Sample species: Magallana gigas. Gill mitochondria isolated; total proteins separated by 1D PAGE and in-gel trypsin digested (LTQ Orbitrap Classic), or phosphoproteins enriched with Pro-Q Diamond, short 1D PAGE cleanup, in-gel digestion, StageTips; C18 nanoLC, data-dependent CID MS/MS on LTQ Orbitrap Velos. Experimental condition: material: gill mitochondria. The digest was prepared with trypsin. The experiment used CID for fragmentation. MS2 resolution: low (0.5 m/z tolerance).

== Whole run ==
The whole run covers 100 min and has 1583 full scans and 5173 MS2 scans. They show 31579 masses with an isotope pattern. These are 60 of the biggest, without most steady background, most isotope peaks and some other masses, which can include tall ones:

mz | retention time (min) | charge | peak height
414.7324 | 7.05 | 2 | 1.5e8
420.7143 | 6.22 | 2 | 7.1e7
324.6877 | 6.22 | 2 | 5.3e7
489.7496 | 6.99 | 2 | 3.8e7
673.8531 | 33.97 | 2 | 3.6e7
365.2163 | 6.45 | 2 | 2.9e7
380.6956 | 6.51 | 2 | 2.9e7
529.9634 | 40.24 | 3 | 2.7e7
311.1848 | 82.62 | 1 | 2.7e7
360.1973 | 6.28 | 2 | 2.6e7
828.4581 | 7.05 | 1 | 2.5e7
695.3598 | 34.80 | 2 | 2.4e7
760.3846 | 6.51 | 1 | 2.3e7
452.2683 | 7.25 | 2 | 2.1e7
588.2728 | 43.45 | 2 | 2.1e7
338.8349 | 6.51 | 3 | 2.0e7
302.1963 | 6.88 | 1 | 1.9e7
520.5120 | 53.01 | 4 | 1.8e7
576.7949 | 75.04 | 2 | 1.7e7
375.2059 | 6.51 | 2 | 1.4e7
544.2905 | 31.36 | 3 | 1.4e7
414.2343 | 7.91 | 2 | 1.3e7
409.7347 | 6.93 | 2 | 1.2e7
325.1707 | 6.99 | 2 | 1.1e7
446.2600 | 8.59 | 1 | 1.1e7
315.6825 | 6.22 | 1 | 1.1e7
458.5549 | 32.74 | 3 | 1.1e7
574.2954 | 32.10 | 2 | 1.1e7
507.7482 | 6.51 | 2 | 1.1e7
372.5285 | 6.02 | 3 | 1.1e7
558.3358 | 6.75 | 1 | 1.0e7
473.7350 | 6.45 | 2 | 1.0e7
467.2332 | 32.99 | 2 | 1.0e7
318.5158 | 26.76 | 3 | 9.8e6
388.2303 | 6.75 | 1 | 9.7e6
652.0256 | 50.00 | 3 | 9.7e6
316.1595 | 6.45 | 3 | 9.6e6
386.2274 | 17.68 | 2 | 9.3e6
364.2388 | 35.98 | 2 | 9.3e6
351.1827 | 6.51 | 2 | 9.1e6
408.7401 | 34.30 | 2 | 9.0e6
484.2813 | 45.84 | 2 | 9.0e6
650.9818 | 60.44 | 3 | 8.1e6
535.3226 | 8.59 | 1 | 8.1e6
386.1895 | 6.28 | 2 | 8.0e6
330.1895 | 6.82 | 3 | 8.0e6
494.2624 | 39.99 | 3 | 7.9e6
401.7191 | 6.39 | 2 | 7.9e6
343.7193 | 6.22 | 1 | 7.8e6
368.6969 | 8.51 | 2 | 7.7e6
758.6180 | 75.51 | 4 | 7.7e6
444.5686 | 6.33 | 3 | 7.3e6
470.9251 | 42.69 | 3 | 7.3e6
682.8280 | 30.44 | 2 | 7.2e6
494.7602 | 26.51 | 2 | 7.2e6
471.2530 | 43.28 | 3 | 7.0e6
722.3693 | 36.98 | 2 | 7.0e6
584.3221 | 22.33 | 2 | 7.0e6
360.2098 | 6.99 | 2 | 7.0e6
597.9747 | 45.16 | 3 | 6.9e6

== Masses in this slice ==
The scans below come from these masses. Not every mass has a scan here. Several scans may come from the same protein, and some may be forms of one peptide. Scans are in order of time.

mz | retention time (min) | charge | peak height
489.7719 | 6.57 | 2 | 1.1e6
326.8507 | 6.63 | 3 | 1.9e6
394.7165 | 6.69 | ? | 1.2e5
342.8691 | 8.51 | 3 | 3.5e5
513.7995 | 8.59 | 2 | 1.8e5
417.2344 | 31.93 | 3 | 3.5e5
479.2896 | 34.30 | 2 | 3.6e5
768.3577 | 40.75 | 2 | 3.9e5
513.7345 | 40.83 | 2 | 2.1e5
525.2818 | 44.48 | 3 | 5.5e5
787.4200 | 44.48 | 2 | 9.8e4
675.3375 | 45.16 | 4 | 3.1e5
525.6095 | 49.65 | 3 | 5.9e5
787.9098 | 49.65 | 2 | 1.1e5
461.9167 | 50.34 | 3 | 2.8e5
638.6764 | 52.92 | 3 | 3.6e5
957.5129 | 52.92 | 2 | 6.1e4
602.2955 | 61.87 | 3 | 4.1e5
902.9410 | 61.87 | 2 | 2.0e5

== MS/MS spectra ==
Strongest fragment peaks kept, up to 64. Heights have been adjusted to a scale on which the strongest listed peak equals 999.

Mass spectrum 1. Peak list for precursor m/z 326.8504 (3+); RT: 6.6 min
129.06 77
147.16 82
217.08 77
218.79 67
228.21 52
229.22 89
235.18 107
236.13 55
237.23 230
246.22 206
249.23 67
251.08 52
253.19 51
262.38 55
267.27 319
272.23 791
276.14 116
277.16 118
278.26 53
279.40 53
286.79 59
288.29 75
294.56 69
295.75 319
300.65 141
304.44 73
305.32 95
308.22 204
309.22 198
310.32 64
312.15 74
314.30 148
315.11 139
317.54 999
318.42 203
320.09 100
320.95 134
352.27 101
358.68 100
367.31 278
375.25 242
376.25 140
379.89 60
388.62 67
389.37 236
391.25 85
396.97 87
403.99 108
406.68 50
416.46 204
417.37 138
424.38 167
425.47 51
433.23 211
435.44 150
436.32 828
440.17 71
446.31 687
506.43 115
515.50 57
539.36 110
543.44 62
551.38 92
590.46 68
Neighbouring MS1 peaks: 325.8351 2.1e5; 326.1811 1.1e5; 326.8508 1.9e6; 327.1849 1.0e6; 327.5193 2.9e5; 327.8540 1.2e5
Peak labels: 147.16 = y1 +K, 276.14 = y2 +E, 389.37 = y3 +L, 446.31 = y4 +G, 543.44 = y5 +P, 272.23 = y5²⁺, 300.65 = y6²⁺ +G, 237.23 = b2 +VH, 308.22 = b3 +A, 436.32 = b5 +AG, 218.79 = b5²⁺, 267.27 = b6²⁺ +P, 590.46 = b7 +G, 295.75 = b7²⁺, 352.27 = b8²⁺ +L, 320.95 = p-H2O³⁺
Possible peptides:
* VHAAGPGLEK, 0.99

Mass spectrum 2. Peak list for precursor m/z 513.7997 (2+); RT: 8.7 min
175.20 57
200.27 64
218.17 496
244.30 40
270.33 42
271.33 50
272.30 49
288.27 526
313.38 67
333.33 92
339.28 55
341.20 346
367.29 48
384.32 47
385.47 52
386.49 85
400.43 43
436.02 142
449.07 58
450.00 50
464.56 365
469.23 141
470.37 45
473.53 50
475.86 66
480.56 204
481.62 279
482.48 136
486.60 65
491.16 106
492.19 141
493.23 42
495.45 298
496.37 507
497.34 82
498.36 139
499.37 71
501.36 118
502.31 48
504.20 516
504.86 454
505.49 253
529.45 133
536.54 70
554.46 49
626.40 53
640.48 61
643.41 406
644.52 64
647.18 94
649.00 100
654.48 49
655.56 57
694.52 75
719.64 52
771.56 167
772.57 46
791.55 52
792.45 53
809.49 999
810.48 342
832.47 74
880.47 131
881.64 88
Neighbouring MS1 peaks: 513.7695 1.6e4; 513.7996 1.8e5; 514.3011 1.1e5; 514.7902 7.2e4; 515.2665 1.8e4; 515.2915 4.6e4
Peak labels: 218.17 = y2 +AK, 333.33 = y3 +D, 529.45 = y5 +PV, 643.41 = y6 +N, 771.56 = y7 +K, 386.49 = y7²⁺, 436.02 = y8²⁺ +V, 464.56 = y9²⁺ +G, 384.32 = b4, 498.36 = b5 +N, 694.52 = b7 +PV, 809.49 = b8 +D, 880.47 = b9 +A, 200.27 = y2-H2O, 626.40 = y6-NH3, 367.29 = b4-NH3, 791.55 = b8-H2O, 792.45 = b8-NH3, 504.86 = p-H2O²⁺, 644.52 = y6+i, 772.57 = y7+i, 810.48 = b8+i, 881.64 = b9+i
Possible peptides:
* VGVKNPVDAK, 0.99

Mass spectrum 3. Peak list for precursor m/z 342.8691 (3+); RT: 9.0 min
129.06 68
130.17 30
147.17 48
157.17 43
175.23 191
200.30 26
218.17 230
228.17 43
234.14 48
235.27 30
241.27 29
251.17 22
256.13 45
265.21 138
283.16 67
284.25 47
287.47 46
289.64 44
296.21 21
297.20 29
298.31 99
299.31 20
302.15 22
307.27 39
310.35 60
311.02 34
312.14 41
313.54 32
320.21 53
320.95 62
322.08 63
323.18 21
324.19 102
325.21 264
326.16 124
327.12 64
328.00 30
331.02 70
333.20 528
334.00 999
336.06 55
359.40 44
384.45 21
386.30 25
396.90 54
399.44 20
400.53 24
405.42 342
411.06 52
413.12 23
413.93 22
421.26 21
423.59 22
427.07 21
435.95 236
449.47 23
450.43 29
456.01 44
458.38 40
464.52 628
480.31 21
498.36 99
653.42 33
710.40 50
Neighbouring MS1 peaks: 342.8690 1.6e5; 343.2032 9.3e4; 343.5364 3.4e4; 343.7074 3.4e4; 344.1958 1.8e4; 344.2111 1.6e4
The same neutral mass as scan 2, at another charge and at about the same time. Shared peaks include scan 2's b5, y2, y3, y8²⁺ and y9²⁺.
Peak labels: 147.17 = y1 +K, 218.17 = y2 +A, 333.20 = y3 +D, 265.21 = y5²⁺ +PV, 435.95 = y8²⁺ +VKN, 464.52 = y9²⁺ +G, 157.17 = b2 +VG, 498.36 = b5 +VKN, 298.31 = b6²⁺ +P, 405.42 = b8²⁺ +VD
Possible peptides:
* VGVKNPVDAK, 0.99

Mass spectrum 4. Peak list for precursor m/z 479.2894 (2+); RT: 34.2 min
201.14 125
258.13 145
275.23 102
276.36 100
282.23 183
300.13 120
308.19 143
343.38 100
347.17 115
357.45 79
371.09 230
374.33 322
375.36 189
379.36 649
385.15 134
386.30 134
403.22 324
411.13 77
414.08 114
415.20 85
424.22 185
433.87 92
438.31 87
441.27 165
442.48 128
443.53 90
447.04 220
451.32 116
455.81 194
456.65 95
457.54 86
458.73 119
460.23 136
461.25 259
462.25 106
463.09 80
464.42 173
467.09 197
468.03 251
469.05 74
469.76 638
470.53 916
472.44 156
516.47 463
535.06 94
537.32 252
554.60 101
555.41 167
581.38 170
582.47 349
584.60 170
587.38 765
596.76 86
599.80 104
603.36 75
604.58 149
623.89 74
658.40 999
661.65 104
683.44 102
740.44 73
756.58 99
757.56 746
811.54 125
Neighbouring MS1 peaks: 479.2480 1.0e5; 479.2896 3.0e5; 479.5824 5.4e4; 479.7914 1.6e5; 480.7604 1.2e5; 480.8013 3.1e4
Peak labels: 275.23 = y2 +QK, 403.22 = y3 +Q, 516.47 = y4 +L, 587.38 = y5 +A, 658.40 = y6 +A, 757.56 = y7 +V, 379.36 = y7²⁺, 201.14 = b2 +LS, 300.13 = b3 +V, 555.41 = b6 +AAL, 683.44 = b7 +Q, 811.54 = b8 +Q, 258.13 = y2-NH3, 740.44 = y7-NH3, 282.23 = b3-H2O, 537.32 = b6-H2O, 470.53 = p-H2O²⁺
Possible peptides:
* LSVAALQQK, 0.99

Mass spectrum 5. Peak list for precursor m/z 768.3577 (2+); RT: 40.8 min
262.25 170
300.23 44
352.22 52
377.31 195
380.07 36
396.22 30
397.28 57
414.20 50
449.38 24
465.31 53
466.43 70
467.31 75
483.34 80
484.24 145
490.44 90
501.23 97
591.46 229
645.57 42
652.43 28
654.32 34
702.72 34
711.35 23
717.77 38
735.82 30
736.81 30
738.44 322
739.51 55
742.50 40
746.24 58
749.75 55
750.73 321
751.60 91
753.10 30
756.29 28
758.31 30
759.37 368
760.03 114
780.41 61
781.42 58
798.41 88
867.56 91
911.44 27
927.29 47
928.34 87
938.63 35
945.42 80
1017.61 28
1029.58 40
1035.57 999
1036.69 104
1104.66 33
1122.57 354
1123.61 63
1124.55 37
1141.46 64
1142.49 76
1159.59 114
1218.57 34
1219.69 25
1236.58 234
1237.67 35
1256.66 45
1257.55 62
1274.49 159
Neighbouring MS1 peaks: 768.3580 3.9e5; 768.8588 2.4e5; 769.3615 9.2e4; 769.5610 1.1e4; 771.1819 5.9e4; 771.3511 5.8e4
Peak labels: 262.25 = y2 +SR, 377.31 = y3 +D, 490.44 = y4 +I, 591.46 = y5 +T, 738.44 = y6 +F, 867.56 = y7 +E, 938.63 = y8 +A, 1035.57 = y9 +P, 1122.57 = y10 +S, 1236.58 = y11 +N, 711.35 = y13²⁺ +NA, 300.23 = b4, 414.20 = b5 +N, 501.23 = b6 +S, 798.41 = b9 +PAE, 945.42 = b10 +F, 1159.59 = b12 +TI, 1274.49 = b13 +D, 1017.61 = y9-H2O, 1104.66 = y10-H2O, 1218.57 = y11-H2O, 396.22 = b5-H2O, 397.28 = b5-NH3, 483.34 = b6-H2O, 484.24 = b6-NH3, 780.41 = b9-H2O, 928.34 = b10-NH3, 1142.49 = b12-NH3, 1256.66 = b13-H2O, 1257.55 = b13-NH3, 759.37 = p-H2O²⁺, 739.51 = y6+i, 1036.69 = y9+i, 1123.61 = y10+i, 1237.67 = y11+i
Possible peptides:
* GGNANSPAEFTIDSR, 0.99

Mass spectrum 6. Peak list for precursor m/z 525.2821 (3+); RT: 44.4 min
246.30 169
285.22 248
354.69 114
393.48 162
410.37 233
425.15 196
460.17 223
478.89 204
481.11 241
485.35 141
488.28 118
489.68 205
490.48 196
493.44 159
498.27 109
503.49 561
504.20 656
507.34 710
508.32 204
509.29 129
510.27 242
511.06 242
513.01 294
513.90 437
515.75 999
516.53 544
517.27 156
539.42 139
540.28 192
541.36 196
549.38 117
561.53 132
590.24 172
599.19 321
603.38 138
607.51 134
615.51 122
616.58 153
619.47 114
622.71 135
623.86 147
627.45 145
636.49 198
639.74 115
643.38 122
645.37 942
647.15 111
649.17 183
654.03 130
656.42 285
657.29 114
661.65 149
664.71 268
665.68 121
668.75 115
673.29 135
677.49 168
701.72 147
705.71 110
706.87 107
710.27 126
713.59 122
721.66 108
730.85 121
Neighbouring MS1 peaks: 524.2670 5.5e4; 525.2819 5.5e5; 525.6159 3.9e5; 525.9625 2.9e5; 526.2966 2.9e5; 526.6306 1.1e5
Peak labels: 460.17 = y4, 488.28 = y9²⁺, 645.37 = y12²⁺ +ADK, 285.22 = b3 +NGI, 599.19 = b6 +ADK, 507.34 = b10²⁺, 607.51 = b12²⁺ +TV
Possible peptides:
* NGIADKPAVFTVDAR, 0.98

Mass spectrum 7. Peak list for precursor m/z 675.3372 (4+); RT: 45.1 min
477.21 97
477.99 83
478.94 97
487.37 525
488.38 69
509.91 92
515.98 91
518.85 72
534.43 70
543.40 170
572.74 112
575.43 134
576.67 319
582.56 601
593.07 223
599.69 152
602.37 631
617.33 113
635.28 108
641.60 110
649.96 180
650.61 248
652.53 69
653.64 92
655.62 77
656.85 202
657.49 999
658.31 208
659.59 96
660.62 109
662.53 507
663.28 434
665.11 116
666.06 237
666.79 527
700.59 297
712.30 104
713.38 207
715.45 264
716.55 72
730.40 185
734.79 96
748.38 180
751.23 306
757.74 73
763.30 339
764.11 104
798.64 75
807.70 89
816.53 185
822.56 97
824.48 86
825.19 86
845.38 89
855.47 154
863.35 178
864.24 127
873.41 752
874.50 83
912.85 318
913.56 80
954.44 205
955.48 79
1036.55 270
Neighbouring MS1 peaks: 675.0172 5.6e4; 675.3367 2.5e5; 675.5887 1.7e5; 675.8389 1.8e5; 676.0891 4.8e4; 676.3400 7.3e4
Peak labels: 649.96 = y12²⁺, 700.59 = y13²⁺ +T, 751.23 = y14²⁺ +T, 824.48 = y15²⁺ +F, 873.41 = y16²⁺ +P, 582.56 = y16³⁺, 477.21 = b4, 713.38 = b6 +HV, 954.44 = b9 +PGS, 757.74 = b14²⁺, 807.70 = b15²⁺ +V, 955.48 = b9+i
Possible peptides:
* YANQHVPGSPFTTNVEPGVDASRVR, 0.99

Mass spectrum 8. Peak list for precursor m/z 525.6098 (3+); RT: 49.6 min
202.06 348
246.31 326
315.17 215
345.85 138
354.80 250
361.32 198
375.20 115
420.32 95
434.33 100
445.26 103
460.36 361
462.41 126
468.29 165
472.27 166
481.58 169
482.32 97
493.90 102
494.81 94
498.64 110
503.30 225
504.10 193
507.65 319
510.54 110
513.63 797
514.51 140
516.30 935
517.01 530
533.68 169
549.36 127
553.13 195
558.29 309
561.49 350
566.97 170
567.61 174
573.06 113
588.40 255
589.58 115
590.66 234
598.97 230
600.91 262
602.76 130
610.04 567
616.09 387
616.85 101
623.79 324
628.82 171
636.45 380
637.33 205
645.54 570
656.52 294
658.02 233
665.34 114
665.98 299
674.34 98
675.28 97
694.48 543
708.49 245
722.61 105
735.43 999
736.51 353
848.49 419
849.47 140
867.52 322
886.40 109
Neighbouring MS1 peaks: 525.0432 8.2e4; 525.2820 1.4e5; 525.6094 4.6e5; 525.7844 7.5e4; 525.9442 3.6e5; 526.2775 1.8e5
Peak labels: 246.31 = y2 +AR, 361.32 = y3 +D, 460.36 = y4 +V, 561.49 = y5 +T, 708.49 = y6 +F, 354.80 = y6²⁺, 610.04 = y11²⁺, 645.54 = y12²⁺ +A, 472.27 = b5, 867.52 = b9, 434.33 = b9²⁺, 558.29 = b11²⁺ +FT, 665.34 = b13²⁺ +VD, 598.97 = b12-H2O²⁺
Possible peptides:
* N[Deamidated]GIADKPAVFTVDAR, 0.95

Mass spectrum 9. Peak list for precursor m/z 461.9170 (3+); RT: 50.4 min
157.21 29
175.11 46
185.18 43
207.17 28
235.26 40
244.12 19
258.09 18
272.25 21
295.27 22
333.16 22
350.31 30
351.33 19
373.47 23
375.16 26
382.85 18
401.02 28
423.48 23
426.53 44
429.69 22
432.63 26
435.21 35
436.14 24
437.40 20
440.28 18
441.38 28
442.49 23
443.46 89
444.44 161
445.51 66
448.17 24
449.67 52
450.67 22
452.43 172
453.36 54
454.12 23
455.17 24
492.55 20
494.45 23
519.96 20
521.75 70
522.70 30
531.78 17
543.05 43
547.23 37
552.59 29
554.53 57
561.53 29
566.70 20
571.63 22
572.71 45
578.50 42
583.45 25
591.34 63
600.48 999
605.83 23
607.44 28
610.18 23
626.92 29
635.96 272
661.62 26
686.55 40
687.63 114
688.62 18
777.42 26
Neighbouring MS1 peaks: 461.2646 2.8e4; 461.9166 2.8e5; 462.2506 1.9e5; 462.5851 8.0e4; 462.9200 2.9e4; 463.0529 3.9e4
Peak labels: 175.11 = y1 +R, 600.48 = y11²⁺, 635.96 = y12²⁺ +A, 185.18 = b2 +LA
Possible peptides:
* LAN[Deamidated]GHLGISFTPR, 0.95

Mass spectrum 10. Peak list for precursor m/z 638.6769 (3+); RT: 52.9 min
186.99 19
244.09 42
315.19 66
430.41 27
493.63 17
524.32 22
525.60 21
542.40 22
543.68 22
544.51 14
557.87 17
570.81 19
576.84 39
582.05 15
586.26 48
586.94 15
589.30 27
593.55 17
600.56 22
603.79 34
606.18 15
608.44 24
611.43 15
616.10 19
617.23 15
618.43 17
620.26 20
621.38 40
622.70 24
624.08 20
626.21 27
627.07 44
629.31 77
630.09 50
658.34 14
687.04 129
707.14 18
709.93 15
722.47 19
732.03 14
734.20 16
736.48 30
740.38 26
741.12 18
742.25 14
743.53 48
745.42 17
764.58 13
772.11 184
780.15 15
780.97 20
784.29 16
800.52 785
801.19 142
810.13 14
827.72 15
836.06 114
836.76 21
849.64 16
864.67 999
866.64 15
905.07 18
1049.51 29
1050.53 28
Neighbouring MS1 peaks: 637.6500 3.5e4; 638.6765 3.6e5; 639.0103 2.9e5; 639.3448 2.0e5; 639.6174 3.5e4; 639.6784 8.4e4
Peak labels: 430.41 = y8²⁺, 687.04 = y13²⁺, 743.53 = y14²⁺ +L, 772.11 = y15²⁺ +G, 800.52 = y16²⁺ +G, 836.06 = y17²⁺ +A, 864.67 = y18²⁺ +G, 576.84 = y18³⁺, 244.09 = b3 +DAG, 315.19 = b4 +A, 629.31 = b8, 524.32 = b7-H2O
Possible peptides:
* DAGAGGLSLAIEGPSKTEIK, 0.99

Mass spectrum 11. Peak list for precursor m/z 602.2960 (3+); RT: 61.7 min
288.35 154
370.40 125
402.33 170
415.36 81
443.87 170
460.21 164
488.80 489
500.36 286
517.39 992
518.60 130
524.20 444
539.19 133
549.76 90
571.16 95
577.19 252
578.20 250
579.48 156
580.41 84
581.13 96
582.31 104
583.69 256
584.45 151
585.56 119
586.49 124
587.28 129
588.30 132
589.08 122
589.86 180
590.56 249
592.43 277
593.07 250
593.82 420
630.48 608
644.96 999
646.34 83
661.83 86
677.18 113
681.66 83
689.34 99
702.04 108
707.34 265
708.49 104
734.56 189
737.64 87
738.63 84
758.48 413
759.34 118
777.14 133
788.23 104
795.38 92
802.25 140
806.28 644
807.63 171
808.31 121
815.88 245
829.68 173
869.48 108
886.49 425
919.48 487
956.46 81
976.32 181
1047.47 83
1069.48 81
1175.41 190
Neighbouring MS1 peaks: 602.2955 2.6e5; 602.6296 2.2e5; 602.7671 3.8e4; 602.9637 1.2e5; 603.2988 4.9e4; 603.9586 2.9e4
Peak labels: 288.35 = y2 +LR, 402.33 = y3 +N, 517.39 = y4 +D, 630.48 = y5 +I, 758.48 = y6 +Q, 829.68 = y7 +A, 415.36 = y7²⁺, 886.49 = y8 +G, 443.87 = y8²⁺, 549.76 = y10²⁺ +VI, 707.34 = b6, 806.28 = b7 +V, 919.48 = b8 +I, 460.21 = b8²⁺, 976.32 = b9 +G, 488.80 = b9²⁺, 1047.47 = b10 +A, 524.20 = b10²⁺, 1175.41 = b11 +Q, 588.30 = b11²⁺, 644.96 = b12²⁺ +I, 815.88 = b15²⁺ +DNL, 689.34 = b6-H2O, 579.48 = b11-H2O²⁺, 500.36 = y9²⁺ or y4-NH3, 708.49 = b6+i, 759.34 = y6+i
Possible peptides:
* SM[Oxidation]EDVEVIGAQIDNLR, 0.99

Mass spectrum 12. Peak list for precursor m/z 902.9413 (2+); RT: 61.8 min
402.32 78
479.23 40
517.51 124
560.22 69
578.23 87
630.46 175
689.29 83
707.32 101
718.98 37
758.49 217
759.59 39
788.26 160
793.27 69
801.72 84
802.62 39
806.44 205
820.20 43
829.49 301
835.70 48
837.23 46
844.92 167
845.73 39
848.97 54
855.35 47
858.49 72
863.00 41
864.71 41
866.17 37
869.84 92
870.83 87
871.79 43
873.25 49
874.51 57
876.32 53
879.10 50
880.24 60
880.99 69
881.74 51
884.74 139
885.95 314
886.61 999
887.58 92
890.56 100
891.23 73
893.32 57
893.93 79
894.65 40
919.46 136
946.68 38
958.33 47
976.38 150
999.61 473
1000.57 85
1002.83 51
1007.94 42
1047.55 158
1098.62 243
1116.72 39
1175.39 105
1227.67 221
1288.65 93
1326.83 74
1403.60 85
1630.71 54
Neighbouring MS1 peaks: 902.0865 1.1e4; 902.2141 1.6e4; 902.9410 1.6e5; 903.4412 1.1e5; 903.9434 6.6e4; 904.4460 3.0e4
The same neutral mass as scan 11, in a different charge state and at about the same time. Shared peaks include scan 11's b9, b10, y3, y4, y5, y6, y7 and y8.
Peak labels: 402.32 = y3 +NLR, 517.51 = y4 +D, 630.46 = y5 +I, 758.49 = y6 +Q, 829.49 = y7 +A, 886.61 = y8 +G, 999.61 = y9 +I, 1098.62 = y10 +V, 1227.67 = y11 +E, 1326.83 = y12 +V, 479.23 = b4, 578.23 = b5 +V, 707.32 = b6 +E, 806.44 = b7 +V, 919.46 = b8 +I, 976.38 = b9 +G, 1047.55 = b10 +A, 1288.65 = b12 +QI, 1403.60 = b13 +D, 1630.71 = b15 +NL, 560.22 = b5-H2O, 689.29 = b6-H2O, 788.26 = b7-H2O, 759.59 = y6+i, 887.58 = y8+i, 1000.57 = y9+i
Possible peptides:
* SM[Oxidation]EDVEVIGAQIDNLR, 0.99

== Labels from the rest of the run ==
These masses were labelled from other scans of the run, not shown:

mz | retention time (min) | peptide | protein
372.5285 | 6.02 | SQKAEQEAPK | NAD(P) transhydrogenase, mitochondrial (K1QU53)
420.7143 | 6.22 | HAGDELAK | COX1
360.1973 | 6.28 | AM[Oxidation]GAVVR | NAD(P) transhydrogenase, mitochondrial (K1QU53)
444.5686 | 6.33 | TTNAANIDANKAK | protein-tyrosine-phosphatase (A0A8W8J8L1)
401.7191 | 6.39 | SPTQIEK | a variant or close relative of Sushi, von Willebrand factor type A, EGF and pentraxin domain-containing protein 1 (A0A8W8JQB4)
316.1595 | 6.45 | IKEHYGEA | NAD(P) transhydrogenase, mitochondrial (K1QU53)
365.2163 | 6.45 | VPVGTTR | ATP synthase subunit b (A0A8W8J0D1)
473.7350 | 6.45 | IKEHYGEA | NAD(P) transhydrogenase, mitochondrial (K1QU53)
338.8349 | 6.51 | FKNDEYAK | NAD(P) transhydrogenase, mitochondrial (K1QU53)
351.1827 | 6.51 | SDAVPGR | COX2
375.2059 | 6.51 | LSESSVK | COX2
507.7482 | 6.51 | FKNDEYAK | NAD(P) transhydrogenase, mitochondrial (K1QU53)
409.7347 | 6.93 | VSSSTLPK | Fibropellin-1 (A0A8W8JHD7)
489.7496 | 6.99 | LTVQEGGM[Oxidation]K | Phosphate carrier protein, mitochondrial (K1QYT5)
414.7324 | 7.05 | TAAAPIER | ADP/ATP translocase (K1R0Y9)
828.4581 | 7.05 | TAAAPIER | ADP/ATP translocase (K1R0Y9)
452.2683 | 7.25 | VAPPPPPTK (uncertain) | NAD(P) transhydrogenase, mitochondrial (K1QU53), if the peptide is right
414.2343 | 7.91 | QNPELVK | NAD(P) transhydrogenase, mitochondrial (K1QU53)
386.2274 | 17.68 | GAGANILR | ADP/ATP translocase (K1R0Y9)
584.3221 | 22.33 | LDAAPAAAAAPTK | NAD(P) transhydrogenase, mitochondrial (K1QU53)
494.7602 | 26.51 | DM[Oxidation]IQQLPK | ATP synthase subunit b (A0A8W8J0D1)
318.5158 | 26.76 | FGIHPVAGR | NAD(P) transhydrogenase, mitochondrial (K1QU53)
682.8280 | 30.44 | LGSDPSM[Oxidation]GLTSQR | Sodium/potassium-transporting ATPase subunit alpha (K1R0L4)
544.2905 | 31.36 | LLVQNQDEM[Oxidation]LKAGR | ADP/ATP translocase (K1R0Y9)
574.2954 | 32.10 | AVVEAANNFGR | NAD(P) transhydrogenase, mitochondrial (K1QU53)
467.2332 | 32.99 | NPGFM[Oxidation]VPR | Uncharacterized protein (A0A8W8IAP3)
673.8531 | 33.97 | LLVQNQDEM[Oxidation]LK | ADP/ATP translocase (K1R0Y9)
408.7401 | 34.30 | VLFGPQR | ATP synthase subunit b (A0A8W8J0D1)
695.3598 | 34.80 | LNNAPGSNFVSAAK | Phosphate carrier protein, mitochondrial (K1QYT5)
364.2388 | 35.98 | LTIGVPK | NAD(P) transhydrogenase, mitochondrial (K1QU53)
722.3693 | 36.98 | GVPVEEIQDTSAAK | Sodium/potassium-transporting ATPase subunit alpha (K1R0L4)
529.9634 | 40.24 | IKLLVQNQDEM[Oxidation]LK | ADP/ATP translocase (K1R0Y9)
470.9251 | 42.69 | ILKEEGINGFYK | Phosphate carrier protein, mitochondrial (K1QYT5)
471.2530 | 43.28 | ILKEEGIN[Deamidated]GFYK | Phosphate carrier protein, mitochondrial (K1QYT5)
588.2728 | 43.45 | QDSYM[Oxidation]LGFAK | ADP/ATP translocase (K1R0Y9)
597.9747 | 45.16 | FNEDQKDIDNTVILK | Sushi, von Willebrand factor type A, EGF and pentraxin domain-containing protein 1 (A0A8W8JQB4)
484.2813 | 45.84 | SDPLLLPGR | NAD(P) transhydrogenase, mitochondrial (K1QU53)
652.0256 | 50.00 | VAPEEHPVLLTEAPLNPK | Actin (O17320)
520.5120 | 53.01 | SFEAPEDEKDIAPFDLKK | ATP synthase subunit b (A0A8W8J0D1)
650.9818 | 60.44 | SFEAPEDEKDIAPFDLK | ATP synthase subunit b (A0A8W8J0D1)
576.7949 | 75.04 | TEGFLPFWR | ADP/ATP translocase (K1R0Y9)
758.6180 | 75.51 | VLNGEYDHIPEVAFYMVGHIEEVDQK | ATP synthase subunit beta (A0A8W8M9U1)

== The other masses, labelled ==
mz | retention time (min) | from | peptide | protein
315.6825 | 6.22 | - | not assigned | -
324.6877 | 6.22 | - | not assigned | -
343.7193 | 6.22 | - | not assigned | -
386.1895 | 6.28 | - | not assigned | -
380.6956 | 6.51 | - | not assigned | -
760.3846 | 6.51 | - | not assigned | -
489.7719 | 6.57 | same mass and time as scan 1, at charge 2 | VHAAGPGLEK | Filamin-C (K1PW06)
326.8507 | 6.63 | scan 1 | VHAAGPGLEK | Filamin-C (K1PW06)
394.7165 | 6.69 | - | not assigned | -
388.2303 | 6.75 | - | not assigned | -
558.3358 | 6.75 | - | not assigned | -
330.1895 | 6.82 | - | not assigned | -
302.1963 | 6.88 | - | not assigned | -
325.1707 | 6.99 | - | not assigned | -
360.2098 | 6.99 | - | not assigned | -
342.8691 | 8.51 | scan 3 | VGVKNPVDAK | Filamin-C (K1PW06)
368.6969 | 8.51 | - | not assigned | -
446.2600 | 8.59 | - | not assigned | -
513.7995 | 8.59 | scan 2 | VGVKNPVDAK | Filamin-C (K1PW06)
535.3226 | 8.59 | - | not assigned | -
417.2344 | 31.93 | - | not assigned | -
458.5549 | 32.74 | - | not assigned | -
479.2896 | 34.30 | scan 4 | LSVAALQQK | Filamin-C (K1PW06)
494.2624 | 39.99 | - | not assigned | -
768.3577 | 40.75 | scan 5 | GGNANSPAEFTIDSR | Filamin-C (K1PW06)
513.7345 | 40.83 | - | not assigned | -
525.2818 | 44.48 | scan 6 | NGIADKPAVFTVDAR | Filamin-C (K1PW06)
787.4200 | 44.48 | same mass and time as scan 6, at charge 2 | NGIADKPAVFTVDAR | Filamin-C (K1PW06)
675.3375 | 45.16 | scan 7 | YANQHVPGSPFTTNVEPGVDASRVR | Filamin-C (K1PW06)
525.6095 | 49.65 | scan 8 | N[Deamidated]GIADKPAVFTVDAR | Filamin-C (K1PW06)
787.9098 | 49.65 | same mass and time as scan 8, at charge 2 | N[Deamidated]GIADKPAVFTVDAR | Filamin-C (K1PW06)
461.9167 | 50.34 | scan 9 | LAN[Deamidated]GHLGISFTPR | Filamin-C (K1PW06)
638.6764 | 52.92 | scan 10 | DAGAGGLSLAIEGPSKTEIK | Filamin-C (K1PW06)
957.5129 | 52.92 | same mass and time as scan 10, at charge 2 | DAGAGGLSLAIEGPSKTEIK | Filamin-C (K1PW06)
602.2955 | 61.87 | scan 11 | SM[Oxidation]EDVEVIGAQIDNLR | long-chain-fatty-acid--CoA ligase (A0A8W8IL50)
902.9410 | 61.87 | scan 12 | SM[Oxidation]EDVEVIGAQIDNLR | long-chain-fatty-acid--CoA ligase (A0A8W8IL50)
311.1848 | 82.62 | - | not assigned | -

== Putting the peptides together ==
- Scans 1, 2, 3, 4, 5, 6, 7, 8, 9 and 10: 8 peptides of Filamin-C (CGI_10003521, K1PW06, Magallana gigas). These scans cover residues 1046-1060, 1525-1539, 1801-1810, 1886-1910, 2245-2264, 2355-2367, 2614-2623 and 2708-2716 of its 3016 residues.